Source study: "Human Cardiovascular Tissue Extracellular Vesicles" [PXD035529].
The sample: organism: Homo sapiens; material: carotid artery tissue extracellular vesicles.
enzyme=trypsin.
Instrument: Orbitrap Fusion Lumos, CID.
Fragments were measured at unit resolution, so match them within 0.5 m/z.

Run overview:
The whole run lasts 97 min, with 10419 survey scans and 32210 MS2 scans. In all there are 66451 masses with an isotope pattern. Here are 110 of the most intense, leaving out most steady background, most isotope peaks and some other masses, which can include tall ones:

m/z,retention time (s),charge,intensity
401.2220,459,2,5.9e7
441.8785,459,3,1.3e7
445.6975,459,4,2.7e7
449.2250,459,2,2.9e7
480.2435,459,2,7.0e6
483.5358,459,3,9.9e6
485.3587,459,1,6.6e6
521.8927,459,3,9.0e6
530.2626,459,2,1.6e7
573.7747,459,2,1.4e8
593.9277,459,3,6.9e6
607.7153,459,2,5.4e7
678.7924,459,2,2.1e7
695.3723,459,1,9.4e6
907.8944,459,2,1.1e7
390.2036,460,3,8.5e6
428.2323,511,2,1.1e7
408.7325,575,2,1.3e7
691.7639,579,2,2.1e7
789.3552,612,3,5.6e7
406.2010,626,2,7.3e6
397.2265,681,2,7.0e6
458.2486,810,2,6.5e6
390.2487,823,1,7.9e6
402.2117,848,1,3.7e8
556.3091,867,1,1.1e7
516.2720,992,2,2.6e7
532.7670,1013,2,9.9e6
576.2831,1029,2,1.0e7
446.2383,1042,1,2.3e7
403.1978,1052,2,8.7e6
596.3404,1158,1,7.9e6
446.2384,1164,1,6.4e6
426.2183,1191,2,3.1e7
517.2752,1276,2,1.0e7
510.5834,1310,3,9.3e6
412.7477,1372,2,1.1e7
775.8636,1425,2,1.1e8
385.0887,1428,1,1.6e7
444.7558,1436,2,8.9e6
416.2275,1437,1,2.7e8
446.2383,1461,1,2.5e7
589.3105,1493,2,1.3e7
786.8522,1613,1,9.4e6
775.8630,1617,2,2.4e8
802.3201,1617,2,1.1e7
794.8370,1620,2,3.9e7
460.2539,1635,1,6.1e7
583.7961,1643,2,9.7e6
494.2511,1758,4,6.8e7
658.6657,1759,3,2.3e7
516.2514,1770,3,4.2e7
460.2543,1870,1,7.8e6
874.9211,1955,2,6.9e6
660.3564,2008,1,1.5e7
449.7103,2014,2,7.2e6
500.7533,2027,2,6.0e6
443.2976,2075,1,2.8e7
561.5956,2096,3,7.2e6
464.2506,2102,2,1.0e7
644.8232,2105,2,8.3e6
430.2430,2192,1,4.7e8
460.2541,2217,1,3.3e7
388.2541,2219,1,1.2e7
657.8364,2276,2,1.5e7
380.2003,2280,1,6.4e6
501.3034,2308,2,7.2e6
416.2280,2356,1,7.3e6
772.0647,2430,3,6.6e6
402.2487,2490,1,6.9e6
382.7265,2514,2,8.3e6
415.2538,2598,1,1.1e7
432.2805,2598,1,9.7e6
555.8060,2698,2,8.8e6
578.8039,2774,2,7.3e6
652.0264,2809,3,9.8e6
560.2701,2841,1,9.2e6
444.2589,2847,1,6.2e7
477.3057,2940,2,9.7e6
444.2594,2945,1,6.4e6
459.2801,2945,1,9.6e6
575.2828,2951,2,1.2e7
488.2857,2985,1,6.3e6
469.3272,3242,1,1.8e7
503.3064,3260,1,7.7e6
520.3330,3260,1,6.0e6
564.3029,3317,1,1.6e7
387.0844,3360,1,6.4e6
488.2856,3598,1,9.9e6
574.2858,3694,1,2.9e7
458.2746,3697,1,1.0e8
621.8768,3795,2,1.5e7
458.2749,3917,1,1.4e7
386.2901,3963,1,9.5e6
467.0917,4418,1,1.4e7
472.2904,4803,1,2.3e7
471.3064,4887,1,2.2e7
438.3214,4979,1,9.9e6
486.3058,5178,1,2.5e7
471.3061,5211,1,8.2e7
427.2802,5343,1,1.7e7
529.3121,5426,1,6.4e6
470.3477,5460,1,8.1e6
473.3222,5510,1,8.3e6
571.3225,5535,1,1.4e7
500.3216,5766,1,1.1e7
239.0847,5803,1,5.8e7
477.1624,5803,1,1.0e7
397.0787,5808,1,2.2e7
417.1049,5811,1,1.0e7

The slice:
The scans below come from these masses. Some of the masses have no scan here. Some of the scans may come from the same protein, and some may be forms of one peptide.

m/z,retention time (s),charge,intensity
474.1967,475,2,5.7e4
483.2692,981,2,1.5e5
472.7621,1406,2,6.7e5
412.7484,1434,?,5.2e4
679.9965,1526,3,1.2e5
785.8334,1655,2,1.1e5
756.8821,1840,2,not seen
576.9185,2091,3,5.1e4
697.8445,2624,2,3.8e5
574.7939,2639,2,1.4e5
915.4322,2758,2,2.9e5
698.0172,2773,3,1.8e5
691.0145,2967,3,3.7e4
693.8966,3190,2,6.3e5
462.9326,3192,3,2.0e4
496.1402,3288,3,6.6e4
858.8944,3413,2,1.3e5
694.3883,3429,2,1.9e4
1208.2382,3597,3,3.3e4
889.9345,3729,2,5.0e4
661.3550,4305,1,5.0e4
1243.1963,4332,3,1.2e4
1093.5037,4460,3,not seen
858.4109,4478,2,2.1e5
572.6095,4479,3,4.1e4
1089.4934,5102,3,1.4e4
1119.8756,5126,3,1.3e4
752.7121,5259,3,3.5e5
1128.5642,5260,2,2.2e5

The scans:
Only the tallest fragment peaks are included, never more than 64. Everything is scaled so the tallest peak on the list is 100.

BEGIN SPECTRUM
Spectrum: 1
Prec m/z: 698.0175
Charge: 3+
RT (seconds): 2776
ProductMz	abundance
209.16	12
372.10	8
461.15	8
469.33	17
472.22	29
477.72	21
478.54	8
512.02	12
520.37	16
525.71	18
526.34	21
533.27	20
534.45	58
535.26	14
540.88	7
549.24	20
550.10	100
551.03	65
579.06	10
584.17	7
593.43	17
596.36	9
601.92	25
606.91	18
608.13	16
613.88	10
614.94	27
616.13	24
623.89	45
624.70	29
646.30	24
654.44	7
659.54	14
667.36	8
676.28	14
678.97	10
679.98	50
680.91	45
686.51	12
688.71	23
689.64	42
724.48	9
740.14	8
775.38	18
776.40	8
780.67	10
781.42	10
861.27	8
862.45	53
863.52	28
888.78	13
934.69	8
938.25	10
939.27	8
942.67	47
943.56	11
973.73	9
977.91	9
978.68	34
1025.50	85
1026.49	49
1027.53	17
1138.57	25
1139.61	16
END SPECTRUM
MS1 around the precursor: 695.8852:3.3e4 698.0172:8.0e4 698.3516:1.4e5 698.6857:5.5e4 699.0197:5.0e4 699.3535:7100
Fragment assignments: 533.27 y5; 646.30 y6 +I; 775.38 y7 +E; 862.45 y8 +S; 1025.50 y9 +Y; 1138.57 y10 +I; 740.14 y13^2 +PNE; 861.27 y15^2 +KN; 942.67 y16^2 +Y; 977.91 y17^2 +A; 209.16 b2 +HA; 372.10 b3 +Y; 477.72 b8^2; 534.45 b9^2 +I; 659.54 b11^2 +YS; 780.67 b13^2 +EI; 938.25 b16^2 +SEV; 973.73 b17^2 +A; 596.36 b5-H2O; 606.91 b10-H2O^2; 472.22 a4; 776.40 y7 M+1; 863.52 y8 M+1; 1026.49 y9 M+1; 1139.61 y10 M+1
Potential peptides:
1. HAYKNPNEIYSEISEVAK (secure, 99%)
From: Collagenase ColH (colH, Q46085, Hathewaya histolytica)

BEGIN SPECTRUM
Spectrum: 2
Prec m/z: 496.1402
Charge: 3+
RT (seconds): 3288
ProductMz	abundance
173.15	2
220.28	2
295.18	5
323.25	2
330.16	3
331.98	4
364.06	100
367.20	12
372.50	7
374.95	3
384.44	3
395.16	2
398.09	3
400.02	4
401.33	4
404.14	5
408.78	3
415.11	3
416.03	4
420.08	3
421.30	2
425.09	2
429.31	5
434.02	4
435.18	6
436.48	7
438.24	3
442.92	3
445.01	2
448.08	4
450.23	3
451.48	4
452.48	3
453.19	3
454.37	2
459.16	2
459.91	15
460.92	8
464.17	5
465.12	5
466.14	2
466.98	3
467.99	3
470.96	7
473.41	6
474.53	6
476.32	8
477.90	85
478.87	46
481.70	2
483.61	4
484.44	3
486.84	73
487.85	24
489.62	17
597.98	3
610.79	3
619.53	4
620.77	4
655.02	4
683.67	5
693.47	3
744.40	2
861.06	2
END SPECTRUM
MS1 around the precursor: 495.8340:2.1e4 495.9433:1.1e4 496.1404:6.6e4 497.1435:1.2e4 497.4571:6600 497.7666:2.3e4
Fragment assignments: nothing assigned
Potential peptides: not identified

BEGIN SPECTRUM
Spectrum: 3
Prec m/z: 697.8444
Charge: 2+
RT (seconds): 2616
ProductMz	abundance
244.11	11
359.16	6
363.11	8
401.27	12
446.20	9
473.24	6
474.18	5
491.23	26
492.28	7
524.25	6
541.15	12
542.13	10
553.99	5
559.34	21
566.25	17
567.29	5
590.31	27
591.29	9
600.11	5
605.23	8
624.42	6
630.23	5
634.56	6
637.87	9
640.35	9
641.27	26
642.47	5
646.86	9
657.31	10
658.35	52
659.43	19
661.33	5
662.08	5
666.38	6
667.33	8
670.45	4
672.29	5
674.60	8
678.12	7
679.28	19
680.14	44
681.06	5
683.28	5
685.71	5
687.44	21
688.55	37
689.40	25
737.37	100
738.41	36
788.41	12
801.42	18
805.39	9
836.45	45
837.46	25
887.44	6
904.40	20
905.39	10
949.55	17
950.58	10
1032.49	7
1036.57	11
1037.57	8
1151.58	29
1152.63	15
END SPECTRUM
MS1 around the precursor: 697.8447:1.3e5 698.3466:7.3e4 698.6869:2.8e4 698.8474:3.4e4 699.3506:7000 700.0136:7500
Fragment assignments: 363.11 y3 +TDK; 491.23 y4 +Q; 590.31 y5 +V; 737.37 y6 +F; 836.45 y7 +V; 949.55 y8 +L; 1036.57 y9 +S; 1151.58 y10 +D; 244.11 b2 +NE; 359.16 b3 +D; 446.20 b4 +S; 559.34 b5 +L; 658.35 b6 +V; 805.39 b7 +F; 904.40 b8 +V; 1032.49 b9 +Q; 473.24 y4-H2O; 541.15 b5-H2O; 640.35 b6-H2O; 641.27 b6-NH3; 788.41 b7-NH3; 887.44 b8-NH3; 630.23 a6; 688.55 precursor-H2O^2; 492.28 y4 M+1; 591.29 y5 M+1; 659.43 b6 M+1; 738.41 y6 M+1; 837.46 y7 M+1; 905.39 b8 M+1; 950.58 y8 M+1; 1037.57 y9 M+1; 1152.63 y10 M+1
Potential peptides:
1. NEDSLVFVQTDK (secure, 99%)
From: Alpha-2-macroglobulin (A2M, P01023)

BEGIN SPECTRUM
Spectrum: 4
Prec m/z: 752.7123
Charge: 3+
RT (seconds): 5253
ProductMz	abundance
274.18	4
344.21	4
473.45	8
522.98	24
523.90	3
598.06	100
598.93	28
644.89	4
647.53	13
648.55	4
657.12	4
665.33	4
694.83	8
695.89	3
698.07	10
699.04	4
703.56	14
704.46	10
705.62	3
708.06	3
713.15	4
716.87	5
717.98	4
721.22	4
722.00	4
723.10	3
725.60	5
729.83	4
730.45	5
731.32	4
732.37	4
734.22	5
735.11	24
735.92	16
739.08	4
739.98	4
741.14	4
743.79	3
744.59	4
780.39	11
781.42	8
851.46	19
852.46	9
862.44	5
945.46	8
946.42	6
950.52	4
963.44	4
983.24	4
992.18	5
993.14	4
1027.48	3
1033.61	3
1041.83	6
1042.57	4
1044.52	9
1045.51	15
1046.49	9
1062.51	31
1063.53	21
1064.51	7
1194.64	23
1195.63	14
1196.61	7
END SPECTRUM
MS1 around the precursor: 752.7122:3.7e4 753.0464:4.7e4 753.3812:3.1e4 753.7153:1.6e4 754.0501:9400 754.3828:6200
Fragment assignments: 274.18 y2 +VR; 665.33 y5 +DYL; 780.39 y6 +D; 851.46 y7 +A; 950.52 y8 +V; 1194.64 y10 +PF; 598.06 y10^2; 647.53 y11^2 +V; 698.07 y12^2 +T; 862.44 b7; 963.44 b8 +T; 1062.51 b9 +V; 703.56 b12^2 +PFV; 739.08 b13^2 +A; 992.18 b17^2; 732.37 b6-NH3; 945.46 b8-H2O; 1044.52 b9-H2O; 1045.51 b9-NH3; 522.98 b9-H2O^2; 852.46 y7 M+1; 1046.49 b9-NH3 M+1; 1063.53 b9 M+1; 1195.63 y10 M+1
Potential peptides:
1. IDNYENLTVPFVADDYLVR (probable, 90%)
From: Collagenase ColH (colH, Q46085, Hathewaya histolytica)

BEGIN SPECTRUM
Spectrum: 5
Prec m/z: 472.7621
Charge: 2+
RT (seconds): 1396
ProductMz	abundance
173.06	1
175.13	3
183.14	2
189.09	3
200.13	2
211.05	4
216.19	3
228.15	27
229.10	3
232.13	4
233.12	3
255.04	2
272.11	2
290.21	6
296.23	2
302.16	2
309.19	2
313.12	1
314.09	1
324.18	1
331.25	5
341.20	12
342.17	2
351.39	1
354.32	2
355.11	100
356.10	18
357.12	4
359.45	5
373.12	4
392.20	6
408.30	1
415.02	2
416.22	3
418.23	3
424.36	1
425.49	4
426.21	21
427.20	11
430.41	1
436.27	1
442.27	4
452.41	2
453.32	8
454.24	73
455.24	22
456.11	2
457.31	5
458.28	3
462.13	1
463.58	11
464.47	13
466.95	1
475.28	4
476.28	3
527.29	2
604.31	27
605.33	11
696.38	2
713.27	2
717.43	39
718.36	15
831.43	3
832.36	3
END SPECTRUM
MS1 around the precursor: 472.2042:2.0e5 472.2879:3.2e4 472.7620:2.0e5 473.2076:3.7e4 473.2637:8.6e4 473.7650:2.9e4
Fragment assignments: 175.13 y1 +R; 232.13 y2 +G; 331.25 y3 +V; 418.23 y4 +S; 475.28 y5 +G; 604.31 y6 +E; 717.43 y7 +I; 831.43 y8 +N; 416.22 y8^2; 228.15 b2 +IN; 341.20 b3 +I; 527.29 b5 +EG; 457.31 y5-H2O; 211.05 b2-NH3; 453.32 b4-NH3; 442.27 a4; 463.58 precursor-H2O^2; 605.33 y6 M+1; 718.36 y7 M+1
Potential peptides:
1. INIEGSVGR (secure, 99%)
From: Collagenase ColH (colH, Q46085, Hathewaya histolytica)

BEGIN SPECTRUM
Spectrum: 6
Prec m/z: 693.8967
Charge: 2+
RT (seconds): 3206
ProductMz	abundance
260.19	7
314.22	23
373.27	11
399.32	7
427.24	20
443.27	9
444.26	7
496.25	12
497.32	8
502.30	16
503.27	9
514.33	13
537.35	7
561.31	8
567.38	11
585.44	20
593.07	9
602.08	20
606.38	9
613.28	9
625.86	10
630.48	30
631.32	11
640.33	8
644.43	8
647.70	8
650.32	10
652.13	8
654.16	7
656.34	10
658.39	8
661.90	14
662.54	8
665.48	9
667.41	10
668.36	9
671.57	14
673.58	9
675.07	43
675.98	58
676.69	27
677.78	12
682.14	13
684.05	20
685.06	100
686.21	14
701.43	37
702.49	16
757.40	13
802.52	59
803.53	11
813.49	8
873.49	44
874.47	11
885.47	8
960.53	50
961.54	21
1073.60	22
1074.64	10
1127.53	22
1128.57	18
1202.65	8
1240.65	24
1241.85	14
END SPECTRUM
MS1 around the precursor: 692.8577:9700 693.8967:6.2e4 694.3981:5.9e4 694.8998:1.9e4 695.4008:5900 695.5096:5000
Fragment assignments: 260.19 y2 +IK; 373.27 y3 +I; 502.30 y4 +E; 630.48 y5 +Q; 701.43 y6 +A; 802.52 y7 +T; 873.49 y8 +A; 960.53 y9 +S; 1073.60 y10 +L; 537.35 y10^2; 1202.65 y11 +E; 602.08 y11^2; 314.22 b3 +IAE; 427.24 b4 +L; 514.33 b5 +S; 585.44 b6 +A; 757.40 b8 +TA; 885.47 b9 +Q; 1127.53 b11 +EI; 1240.65 b12 +I; 496.25 b5-H2O; 567.38 b6-H2O; 399.32 a4; 658.39 a7; 685.06 precursor-H2O^2; 631.32 y5 M+1; 702.49 y6 M+1; 803.53 y7 M+1; 874.47 y8 M+1; 961.54 y9 M+1; 1074.64 y10 M+1; 1128.57 b11 M+1; 1241.85 b12 M+1
Potential peptides:
1. IAELSATAQEIIK (secure, 99%)
From: Apolipoprotein B-100 (APOB, P04114)

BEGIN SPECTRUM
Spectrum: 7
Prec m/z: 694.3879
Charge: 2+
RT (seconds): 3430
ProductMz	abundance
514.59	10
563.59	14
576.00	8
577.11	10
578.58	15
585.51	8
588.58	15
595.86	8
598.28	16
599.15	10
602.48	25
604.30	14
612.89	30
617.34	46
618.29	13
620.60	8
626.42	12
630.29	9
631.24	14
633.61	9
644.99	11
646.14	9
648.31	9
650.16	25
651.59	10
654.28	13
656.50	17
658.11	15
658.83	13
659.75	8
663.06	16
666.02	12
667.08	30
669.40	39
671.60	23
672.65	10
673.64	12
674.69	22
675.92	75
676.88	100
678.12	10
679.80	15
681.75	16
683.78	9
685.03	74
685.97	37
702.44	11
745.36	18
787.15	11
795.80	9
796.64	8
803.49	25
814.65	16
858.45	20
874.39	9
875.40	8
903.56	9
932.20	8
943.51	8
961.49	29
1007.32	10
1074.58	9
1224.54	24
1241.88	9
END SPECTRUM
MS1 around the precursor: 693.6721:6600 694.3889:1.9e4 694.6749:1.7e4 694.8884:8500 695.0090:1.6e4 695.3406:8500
Fragment assignments: 631.24 y5; 702.44 y6 +A; 803.49 y7 +T; 874.39 y8 +A; 961.49 y9 +S; 1074.58 y10 +L; 602.48 y11^2 +E; 943.51 y9-H2O; 1224.54 b12-NH3; 685.03 precursor-H2O^2
Potential peptides:
1. IAELSATAQ[+0.9840]EIIK (probable, 95%)
From: Apolipoprotein B-100 (APOB, P04114)

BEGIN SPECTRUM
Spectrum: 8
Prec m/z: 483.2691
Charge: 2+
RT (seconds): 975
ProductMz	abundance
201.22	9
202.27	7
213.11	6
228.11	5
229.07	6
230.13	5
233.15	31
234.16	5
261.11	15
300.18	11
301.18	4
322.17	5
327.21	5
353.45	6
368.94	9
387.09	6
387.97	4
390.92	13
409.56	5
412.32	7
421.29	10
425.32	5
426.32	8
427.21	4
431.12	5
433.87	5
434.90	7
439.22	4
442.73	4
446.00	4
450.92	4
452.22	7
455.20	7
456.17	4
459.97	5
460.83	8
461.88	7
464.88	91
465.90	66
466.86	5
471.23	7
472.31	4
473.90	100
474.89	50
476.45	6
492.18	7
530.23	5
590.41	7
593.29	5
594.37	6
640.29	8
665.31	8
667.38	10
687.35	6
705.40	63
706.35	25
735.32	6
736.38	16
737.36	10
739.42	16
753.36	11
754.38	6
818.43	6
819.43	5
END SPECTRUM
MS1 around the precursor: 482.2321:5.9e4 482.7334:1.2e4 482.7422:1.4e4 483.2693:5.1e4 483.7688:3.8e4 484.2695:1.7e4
Fragment assignments: 590.41 y5; 705.40 y6 +D; 818.43 y7 +I; 261.11 b2 +FI; 687.35 y6-H2O; 233.15 a2; 473.90 precursor-H2O^2; 706.35 y6 M+1
Potential peptides:
1. FIDDSLKK (secure, 98%)
From: Collagenase ColH (colH, Q46085, Hathewaya histolytica)

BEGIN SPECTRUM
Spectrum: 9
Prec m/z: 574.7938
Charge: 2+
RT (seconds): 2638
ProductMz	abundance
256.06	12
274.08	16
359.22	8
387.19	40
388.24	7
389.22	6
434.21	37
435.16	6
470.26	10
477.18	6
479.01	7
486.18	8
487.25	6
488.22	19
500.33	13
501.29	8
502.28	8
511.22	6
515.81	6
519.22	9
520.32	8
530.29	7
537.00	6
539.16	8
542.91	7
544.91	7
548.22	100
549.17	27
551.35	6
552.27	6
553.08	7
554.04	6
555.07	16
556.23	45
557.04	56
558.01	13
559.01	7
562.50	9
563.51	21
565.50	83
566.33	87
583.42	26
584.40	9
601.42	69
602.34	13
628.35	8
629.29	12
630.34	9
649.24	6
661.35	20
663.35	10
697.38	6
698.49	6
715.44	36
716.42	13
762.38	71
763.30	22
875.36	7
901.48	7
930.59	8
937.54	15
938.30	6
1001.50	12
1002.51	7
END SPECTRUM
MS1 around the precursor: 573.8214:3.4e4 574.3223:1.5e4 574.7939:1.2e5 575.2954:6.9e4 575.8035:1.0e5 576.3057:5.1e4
Fragment assignments: 434.21 y4; 548.22 y5 +N; 661.35 y6 +L; 762.38 y7 +T; 875.36 y8 +I; 274.08 b3 +SSV; 387.19 b4 +I; 488.22 b5 +T; 601.42 b6 +L; 715.44 b7 +N; 930.59 b9 +TN; 1001.50 b10 +A; 530.29 y5-H2O; 256.06 b3-H2O; 470.26 b5-H2O; 583.42 b6-H2O; 697.38 b7-H2O; 359.22 a4; 565.50 precursor-H2O^2; 388.24 b4 M+1; 435.16 y4 M+1; 549.17 y5 M+1; 584.40 b6-H2O M+1; 602.34 b6 M+1; 716.42 b7 M+1; 763.30 y7 M+1; 1002.51 b10 M+1
Potential peptides:
1. SSVITLNTNAE (secure, 99%)
From: Apolipoprotein B-100 (APOB, P04114)

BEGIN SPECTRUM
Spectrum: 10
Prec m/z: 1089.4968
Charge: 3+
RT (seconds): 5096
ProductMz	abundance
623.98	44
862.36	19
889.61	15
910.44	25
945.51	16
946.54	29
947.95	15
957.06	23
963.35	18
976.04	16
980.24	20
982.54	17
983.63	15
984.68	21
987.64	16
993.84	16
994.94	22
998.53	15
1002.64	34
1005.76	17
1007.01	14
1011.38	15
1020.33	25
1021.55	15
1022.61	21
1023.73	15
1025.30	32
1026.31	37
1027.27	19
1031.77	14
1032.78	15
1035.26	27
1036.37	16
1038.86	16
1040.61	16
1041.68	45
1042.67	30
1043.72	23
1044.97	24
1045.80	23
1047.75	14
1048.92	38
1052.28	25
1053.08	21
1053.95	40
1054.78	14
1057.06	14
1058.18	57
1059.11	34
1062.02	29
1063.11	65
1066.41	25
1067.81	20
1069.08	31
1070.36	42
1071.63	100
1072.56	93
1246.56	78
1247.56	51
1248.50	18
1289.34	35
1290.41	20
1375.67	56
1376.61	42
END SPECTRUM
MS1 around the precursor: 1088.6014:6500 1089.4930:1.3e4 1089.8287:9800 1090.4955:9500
Fragment assignments: 862.36 y6; 963.35 y7 +T; 1020.33 y8 +G; 1246.56 y10 +PE; 623.98 y10^2; 1375.67 y11 +E; 957.06 y16^2; 1289.34 y22^2; 910.44 b8; 1025.30 b9 +D; 946.54 b17^2; 1247.56 y10 M+1; 1376.61 y11 M+1
Potential peptides:
1. LNSVLYGYDTNNGGM[+15.9949]YIEPEGTFFTYER (probable, 90%)
From: Collagenase ColH (colH, Q46085, Hathewaya histolytica)

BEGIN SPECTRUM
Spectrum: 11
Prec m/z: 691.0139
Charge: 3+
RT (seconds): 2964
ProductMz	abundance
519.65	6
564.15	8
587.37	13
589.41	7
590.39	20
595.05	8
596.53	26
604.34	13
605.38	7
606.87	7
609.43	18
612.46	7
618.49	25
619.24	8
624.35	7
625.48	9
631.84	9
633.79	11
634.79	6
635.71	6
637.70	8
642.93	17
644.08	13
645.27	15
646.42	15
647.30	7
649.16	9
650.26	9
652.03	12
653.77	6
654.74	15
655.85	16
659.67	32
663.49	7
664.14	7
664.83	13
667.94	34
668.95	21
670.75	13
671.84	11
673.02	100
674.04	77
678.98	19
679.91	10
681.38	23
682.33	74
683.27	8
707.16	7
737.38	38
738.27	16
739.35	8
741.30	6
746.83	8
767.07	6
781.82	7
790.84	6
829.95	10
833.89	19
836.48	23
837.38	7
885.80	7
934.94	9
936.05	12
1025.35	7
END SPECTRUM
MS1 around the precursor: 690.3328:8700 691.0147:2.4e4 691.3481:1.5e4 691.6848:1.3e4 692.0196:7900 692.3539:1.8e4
Fragment assignments: 590.39 y5; 737.38 y6 +F; 836.48 y7 +V; 934.94 y16^2; 618.49 b11^2; 667.94 b12^2 +V; 741.30 b13^2 +F; 790.84 b14^2 +V; 738.27 y6 M+1; 837.38 y7 M+1
Potential peptides:
1. TTVM[+15.9949]VKN[+0.9840]EDSLVFVQTDK (uncertain, 40%)
From: Alpha-2-macroglobulin (A2M, P01023), if the peptide is right

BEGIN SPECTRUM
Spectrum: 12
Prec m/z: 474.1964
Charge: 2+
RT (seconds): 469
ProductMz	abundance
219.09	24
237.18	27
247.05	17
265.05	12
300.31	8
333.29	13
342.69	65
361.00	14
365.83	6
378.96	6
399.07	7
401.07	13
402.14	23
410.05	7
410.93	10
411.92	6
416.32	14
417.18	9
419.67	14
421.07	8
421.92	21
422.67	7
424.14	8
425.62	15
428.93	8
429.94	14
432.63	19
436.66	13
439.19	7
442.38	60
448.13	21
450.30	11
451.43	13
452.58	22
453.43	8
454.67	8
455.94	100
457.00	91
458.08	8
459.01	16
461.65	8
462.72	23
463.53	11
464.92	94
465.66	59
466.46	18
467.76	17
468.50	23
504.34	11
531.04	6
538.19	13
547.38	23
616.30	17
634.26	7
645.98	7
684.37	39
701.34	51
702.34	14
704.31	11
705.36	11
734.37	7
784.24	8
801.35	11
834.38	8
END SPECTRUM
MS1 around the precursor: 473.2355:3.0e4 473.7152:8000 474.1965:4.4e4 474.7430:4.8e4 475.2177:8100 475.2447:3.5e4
Fragment assignments: 538.19 y4; 701.34 y5 +Y; 247.05 b2 +M[+15.9949]V; 410.05 b3 +Y; 801.35 b6 +DM[+15.9949]E; 219.09 a2; 464.92 precursor-H2O^2; 702.34 y5 M+1
Potential peptides:
1. M[+15.9949]VYDM[+15.9949]EK (probable, 95%)
From: Nicastrin (NCSTN, Q92542)

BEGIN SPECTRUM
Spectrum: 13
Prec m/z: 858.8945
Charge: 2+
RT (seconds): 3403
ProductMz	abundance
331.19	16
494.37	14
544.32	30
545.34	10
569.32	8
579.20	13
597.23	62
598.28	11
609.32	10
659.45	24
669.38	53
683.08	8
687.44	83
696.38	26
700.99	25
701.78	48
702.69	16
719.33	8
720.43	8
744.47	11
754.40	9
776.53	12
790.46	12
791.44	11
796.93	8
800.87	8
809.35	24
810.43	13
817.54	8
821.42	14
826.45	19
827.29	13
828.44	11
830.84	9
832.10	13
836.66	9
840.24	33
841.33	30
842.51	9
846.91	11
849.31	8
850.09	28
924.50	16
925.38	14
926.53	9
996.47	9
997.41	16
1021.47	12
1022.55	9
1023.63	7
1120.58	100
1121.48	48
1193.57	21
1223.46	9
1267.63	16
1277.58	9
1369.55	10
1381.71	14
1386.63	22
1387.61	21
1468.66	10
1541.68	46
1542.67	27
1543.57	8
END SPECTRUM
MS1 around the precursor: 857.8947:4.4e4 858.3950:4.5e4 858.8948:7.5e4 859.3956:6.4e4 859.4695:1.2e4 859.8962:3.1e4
Fragment assignments: 331.19 y3 +PKS; 494.37 y4 +Y; 609.32 y5 +D; 696.38 y6 +S; 809.35 y7 +L; 924.50 y8 +D; 1120.58 y10 +PV; 1267.63 y11 +F; 1381.71 y12 +N; 1468.66 y13 +S; 597.23 b5; 1021.47 b9; 1223.46 b11 +SD; 1386.63 b12 +Y; 579.20 b5-H2O; 1369.55 b12-NH3; 569.32 a5; 850.09 precursor-H2O^2; 598.28 b5 M+1; 810.43 y7 M+1; 1022.55 b9 M+1; 1121.48 y10 M+1; 1387.61 b12 M+1
Potential peptides:
1. M[+15.9949]TSNFPVDLSDYPKS (secure, 99%)
From: Apolipoprotein B-100 (APOB, P04114)

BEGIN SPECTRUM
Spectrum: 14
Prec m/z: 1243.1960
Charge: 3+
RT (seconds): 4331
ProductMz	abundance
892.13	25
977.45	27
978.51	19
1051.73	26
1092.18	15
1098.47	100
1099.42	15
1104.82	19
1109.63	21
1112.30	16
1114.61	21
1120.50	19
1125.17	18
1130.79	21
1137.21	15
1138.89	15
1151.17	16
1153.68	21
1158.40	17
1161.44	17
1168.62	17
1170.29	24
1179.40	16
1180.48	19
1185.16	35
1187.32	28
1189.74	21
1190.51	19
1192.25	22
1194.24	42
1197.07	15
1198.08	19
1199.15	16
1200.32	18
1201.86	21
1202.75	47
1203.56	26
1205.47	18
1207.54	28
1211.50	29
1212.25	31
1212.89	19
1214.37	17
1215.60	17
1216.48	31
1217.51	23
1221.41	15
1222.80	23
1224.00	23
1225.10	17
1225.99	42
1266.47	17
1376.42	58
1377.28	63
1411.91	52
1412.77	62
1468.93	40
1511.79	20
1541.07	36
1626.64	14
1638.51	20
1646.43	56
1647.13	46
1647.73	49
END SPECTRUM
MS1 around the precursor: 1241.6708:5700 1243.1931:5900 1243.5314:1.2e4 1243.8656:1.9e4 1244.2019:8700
Fragment assignments: 1202.75 y10; 892.13 y16^2; 1051.73 y19^2 +FGD; 1411.91 y25^2; 1646.43 y30^2; 977.45 b10; 1626.64 b15; 1541.07 b29^2; 1376.42 y24^2 or y12; 1511.79 y27^2 or b14; 978.51 b10 M+1; 1203.56 y10 M+1
Potential peptides:
1. GTYDPDGSIAGYQWDFGDGSDFSSEQNPSHVYTK (probable, 90%)
From: Collagenase ColH (colH, Q46085, Hathewaya histolytica)

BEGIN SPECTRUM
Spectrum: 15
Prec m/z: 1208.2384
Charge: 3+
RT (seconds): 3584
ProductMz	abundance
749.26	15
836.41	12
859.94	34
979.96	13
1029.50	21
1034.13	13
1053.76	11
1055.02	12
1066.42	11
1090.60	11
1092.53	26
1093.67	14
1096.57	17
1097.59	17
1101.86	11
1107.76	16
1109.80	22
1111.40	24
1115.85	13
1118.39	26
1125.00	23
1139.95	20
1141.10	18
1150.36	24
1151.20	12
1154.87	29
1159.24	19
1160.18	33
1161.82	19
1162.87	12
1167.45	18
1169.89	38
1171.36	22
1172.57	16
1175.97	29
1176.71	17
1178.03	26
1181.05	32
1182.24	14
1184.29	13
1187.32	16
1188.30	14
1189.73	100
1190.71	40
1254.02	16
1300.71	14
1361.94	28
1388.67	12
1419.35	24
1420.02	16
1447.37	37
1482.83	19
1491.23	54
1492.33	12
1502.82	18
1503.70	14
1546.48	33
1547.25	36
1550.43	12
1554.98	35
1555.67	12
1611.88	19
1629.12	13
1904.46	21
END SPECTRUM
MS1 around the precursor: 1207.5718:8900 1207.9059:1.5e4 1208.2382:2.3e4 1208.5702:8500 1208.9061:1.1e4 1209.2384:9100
Fragment assignments: 859.94 y17^2; 1053.76 y21^2; 1169.89 y23^2 +CE; 1388.67 b13; 1254.02 b25^2; 1150.36 b34^3 or y34-H2O^3
Potential peptides:
1. RPNGDIVGYLVTCEMAQGGGPATAFRVDGDSPESR (uncertain, 60%)
From: Integrin beta-4 (ITGB4, P16144), if the peptide is right

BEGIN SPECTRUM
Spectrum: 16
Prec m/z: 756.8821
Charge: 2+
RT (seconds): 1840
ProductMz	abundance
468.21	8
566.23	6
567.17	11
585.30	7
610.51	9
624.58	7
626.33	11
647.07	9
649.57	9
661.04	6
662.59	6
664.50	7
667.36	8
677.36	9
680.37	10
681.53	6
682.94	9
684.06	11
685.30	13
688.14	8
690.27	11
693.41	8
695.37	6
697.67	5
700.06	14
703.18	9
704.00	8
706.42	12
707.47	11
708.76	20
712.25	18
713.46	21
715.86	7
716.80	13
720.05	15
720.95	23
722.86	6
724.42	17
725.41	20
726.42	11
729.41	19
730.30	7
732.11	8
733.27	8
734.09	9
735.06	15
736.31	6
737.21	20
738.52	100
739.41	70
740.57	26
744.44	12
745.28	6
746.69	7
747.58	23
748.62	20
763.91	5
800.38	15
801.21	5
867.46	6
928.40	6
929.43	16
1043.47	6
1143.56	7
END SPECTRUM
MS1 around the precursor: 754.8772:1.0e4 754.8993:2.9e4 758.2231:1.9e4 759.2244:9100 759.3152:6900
Fragment assignments: 468.21 y4; 626.33 y6 +GT; 929.43 y9 +Q[+0.9840]SS; 1143.56 y11 +TI; 713.46 b7 or y7; 800.38 y8 or b8
Potential peptides:
1. AAQVTIQ[+0.9840]SSGTFSSK (uncertain, 45%)
2. AAQ[+0.9840]VTIQSSGTFSSK (outside chance, 5%)
From: Alpha-2-macroglobulin (A2M, P01023), if the peptide is right

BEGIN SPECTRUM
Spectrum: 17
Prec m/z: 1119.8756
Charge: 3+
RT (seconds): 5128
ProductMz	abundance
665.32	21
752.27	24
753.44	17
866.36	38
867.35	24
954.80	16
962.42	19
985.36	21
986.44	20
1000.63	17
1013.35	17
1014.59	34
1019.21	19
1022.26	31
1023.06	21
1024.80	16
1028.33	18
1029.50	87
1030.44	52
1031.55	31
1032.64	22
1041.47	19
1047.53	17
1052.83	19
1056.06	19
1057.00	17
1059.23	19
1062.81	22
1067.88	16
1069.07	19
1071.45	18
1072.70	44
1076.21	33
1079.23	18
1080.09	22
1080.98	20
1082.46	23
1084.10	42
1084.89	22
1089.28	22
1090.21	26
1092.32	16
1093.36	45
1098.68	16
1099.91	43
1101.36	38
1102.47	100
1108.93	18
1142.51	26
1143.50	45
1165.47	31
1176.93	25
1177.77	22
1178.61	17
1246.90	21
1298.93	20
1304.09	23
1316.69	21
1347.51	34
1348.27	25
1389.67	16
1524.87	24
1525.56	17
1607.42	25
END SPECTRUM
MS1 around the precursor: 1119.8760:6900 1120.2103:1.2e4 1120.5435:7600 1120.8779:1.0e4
Fragment assignments: 665.32 y5; 752.27 y6 +S; 866.36 y7 +N; 1029.50 y8 +Y; 1142.51 y9 +I; 1022.26 y17^2; 1079.23 y18^2 +N; 985.36 b18^2; 1059.23 b19^2 +M[+15.9949]; 1108.93 b20^2 +V; 1165.47 b21^2 +I; 1246.90 b22^2 +Y; 1304.09 b23^2 +N; 1347.51 b24^2 +S; 1524.87 b27^2 +PEE; 867.35 y7 M+1; 1030.44 y8 M+1
Potential peptides:
1. VYGIDKPLEEGNPDDILTM[+15.9949]VIYNSPEEYK (probable, 90%)
From: Collagenase ColH (colH, Q46085, Hathewaya histolytica)

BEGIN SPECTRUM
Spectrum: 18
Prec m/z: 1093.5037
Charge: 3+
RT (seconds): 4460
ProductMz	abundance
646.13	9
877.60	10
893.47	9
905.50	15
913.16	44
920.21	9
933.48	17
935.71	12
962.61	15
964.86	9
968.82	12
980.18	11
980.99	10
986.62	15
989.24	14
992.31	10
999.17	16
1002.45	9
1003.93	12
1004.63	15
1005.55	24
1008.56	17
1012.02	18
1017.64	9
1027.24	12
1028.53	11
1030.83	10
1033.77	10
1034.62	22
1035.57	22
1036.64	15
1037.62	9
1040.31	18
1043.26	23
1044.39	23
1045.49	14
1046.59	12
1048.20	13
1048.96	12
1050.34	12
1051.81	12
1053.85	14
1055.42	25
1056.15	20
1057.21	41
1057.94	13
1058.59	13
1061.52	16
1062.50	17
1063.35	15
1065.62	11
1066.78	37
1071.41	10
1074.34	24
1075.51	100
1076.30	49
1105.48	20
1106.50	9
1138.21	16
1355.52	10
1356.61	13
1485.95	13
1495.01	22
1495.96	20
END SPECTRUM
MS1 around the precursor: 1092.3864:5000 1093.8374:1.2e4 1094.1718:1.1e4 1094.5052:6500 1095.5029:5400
Fragment assignments: 933.48 y9; 1034.62 y10 +T; 1105.48 y11 +A; 1355.52 y13 +SY; 999.17 y19^2; 1138.21 y21^2 +YD; 905.50 b9; 1004.63 b10 +V; 913.16 b17^2; 962.61 b18^2 +V; 1495.01 b28^2; 986.62 b10-H2O; 877.60 y17^2 or b16^2; 1106.50 y11 M+1
Potential peptides:
1. LGYGGATWVVYDENNNAVSYATDDGQNLSGK (probable, 90%)
From: Collagenase ColH (colH, Q46085, Hathewaya histolytica)

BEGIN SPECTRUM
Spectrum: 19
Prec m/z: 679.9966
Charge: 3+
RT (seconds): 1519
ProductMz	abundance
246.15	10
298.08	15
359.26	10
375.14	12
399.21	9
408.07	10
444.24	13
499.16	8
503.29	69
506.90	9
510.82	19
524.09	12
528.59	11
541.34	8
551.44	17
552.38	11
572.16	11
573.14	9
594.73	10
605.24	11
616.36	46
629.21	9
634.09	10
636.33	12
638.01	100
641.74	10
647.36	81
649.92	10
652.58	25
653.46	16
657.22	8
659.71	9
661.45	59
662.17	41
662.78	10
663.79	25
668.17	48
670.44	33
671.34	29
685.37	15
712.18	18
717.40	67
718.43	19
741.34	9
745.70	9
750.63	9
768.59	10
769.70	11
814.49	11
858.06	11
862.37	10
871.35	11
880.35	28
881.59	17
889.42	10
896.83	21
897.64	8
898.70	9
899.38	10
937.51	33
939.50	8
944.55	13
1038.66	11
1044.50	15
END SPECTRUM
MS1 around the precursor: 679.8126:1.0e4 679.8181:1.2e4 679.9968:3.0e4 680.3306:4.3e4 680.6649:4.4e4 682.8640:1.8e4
Fragment assignments: 246.15 y2 +AR; 375.14 y3 +E; 503.29 y4 +Q; 616.36 y5 +L; 717.40 y6 +T; 359.26 y6^2; 880.35 y7 +Y; 937.51 y8 +G; 741.34 y13^2; 899.38 y16^2 +EDA; 685.37 b6; 814.49 b7 +E; 871.35 b8 +G; 551.44 b10^2 +ET; 661.45 b12^2 +GY; 718.43 y6 M+1
Potential peptides:
1. LKEDAQEGETGYTLQEAR (secure, 99%)
From: Phage structural protein (NCTC503_02171, A0A4V6KEY6, Hathewaya histolytica)

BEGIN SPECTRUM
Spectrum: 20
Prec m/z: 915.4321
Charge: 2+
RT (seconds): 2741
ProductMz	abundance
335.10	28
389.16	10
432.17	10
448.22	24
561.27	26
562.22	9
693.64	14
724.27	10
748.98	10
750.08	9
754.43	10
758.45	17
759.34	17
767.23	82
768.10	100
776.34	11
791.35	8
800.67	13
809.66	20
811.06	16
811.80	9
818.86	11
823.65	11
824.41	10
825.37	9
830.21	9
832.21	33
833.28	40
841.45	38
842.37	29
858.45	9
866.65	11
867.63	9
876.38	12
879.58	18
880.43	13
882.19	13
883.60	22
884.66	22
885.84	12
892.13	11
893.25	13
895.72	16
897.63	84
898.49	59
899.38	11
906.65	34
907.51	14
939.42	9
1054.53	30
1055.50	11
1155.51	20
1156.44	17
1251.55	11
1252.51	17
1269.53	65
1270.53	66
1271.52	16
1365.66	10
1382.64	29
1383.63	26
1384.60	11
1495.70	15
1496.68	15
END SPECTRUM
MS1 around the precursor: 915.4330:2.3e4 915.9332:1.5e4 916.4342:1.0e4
Fragment assignments: 432.17 y4; 724.27 y6 +YE; 825.37 y7 +T; 939.42 y8 +N; 1054.53 y9 +D; 1155.51 y10 +T; 1269.53 y11 +N; 1382.64 y12 +I; 1495.70 y13 +L; 858.45 y15^2 +GY; 335.10 b3 +NGY; 448.22 b4 +L; 776.34 b7 +INT; 758.45 b7-H2O; 759.34 b7-NH3; 561.27 y5 or b5; 1251.55 b11-H2O or y11-H2O; 1252.51 b11-NH3 or y11-NH3; 906.65 precursor-H2O^2; 1055.50 y9 M+1; 1156.44 y10 M+1; 1383.63 y12 M+1; 1496.68 y13 M+1
Potential peptides:
1. NGYLINTDNTYEGEVK (secure, 99%)
From: Phage tail protein (NCTC503_02173, A0A4U9RQC9, Hathewaya histolytica)

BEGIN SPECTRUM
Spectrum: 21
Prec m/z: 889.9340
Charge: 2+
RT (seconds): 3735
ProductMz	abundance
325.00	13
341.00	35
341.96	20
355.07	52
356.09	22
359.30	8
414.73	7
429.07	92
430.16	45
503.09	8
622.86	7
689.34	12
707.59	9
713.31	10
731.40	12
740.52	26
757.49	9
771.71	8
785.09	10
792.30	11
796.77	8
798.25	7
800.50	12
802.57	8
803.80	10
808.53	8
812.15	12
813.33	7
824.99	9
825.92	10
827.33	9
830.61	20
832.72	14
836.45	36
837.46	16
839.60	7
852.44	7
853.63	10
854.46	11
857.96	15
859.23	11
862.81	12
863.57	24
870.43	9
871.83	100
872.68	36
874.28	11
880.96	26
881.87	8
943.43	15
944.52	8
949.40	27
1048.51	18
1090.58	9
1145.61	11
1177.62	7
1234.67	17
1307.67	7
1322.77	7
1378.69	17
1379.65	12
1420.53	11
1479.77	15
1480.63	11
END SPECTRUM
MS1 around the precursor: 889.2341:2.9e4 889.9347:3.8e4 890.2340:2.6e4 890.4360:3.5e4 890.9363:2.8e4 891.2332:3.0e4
Fragment assignments: 359.30 y3 +PDK; 689.34 y6 +SNE; 836.45 y7 +F; 949.40 y8 +I; 1048.51 y9 +V; 1234.67 y11 +GE; 1378.69 y13 +GS; 1479.77 y14 +T; 740.52 y14^2; 731.40 b7; 943.43 b9 +VI; 1090.58 b10 +F; 713.31 b7-H2O; 802.57 a8; 880.96 precursor-H2O^2; 837.46 y7 M+1; 944.52 b9 M+1; 1379.65 y13 M+1; 1480.63 y14 M+1
Potential peptides:
1. WLTGSGEVIFSNEPDK (secure, 99%)
From: Phage tail protein (NCTC503_02173, A0A4U9RQC9, Hathewaya histolytica)

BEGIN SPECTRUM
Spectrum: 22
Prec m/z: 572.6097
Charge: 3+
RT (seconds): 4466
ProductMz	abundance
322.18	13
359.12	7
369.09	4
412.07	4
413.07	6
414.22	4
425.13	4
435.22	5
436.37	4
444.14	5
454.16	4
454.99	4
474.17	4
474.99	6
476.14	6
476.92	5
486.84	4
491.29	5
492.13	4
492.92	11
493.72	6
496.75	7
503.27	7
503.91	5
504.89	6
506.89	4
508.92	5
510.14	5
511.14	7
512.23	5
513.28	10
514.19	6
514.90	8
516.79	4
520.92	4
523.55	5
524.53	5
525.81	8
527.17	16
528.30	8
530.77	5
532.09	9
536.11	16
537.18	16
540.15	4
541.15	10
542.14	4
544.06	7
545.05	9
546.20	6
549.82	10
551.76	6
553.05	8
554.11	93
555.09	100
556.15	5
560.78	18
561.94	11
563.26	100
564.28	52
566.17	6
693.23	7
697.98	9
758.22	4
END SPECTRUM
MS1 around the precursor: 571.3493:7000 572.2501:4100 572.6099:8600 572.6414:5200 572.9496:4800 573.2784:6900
Fragment assignments: 322.18 y2 +FR; 435.22 y3 +L; 693.23 y5 +EE; 536.11 y8^2 +YTL; 545.05 b5; 697.98 b12^2
Potential peptides:
1. EAQESTYTLEELFR (probable, 90%)
From: Collagenase ColH (colH, Q46085, Hathewaya histolytica)

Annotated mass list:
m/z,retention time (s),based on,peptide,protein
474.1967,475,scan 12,M[+15.9949]VYDM[+15.9949]EK,NCSTN
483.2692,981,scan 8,FIDDSLKK,colH
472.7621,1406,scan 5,INIEGSVGR,colH
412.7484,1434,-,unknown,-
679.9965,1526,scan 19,LKEDAQEGETGYTLQEAR,Phage structural protein (A0A4V6KEY6)
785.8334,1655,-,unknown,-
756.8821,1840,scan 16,AAQVTIQ[+0.9840]SSGTFSSK (only a guess),"A2M, if the peptide is right"
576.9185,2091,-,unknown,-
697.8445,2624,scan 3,NEDSLVFVQTDK,A2M
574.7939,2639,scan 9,SSVITLNTNAE,APOB
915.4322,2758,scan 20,NGYLINTDNTYEGEVK,Phage tail protein (A0A4U9RQC9)
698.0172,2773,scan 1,HAYKNPNEIYSEISEVAK,colH
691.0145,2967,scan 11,TTVM[+15.9949]VKN[+0.9840]EDSLVFVQTDK (only a guess),"A2M, if the peptide is right"
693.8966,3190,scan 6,IAELSATAQEIIK,APOB
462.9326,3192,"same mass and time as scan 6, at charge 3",IAELSATAQEIIK,APOB
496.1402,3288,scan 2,unknown,-
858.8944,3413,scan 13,M[+15.9949]TSNFPVDLSDYPKS,APOB
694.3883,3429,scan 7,IAELSATAQ[+0.9840]EIIK,APOB
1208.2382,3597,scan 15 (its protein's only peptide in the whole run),RPNGDIVGYLVTCEMAQGGGPATAFRVDGDSPESR (uncertain),"ITGB4, if the peptide is right (rests on one peptide)"
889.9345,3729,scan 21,WLTGSGEVIFSNEPDK,Phage tail protein (A0A4U9RQC9)
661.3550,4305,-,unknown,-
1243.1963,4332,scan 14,GTYDPDGSIAGYQWDFGDGSDFSSEQNPSHVYTK,colH
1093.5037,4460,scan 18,LGYGGATWVVYDENNNAVSYATDDGQNLSGK,colH
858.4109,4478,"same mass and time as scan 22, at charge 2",EAQESTYTLEELFR,colH
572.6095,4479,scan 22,EAQESTYTLEELFR,colH
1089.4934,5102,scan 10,LNSVLYGYDTNNGGM[+15.9949]YIEPEGTFFTYER,colH
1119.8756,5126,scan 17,VYGIDKPLEEGNPDDILTM[+15.9949]VIYNSPEEYK,colH
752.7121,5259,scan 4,IDNYENLTVPFVADDYLVR,colH
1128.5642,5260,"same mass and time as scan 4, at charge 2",IDNYENLTVPFVADDYLVR,colH

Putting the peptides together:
- Scans 1, 4, 5, 8, 10, 14, 17, 18 and 22: 9 peptides of Collagenase ColH (colH, Q46085, Hathewaya histolytica). These scans cover residues 384-454, 596-632, 673-680, 839-872, 958-988 and 1013-1021 of its 1021 residues.
- Scans 6, 7, 9 and 13: 3 peptides of Apolipoprotein B-100 (APOB, P04114). These scans cover residues 1189-1203, 3345-3355 and 4466-4478 of its 4563 residues.
- Scans 20 and 21: 2 peptides of Phage tail protein (NCTC503_02173, A0A4U9RQC9, Hathewaya histolytica). These scans cover residues 41-56 and 73-88 of its 228 residues.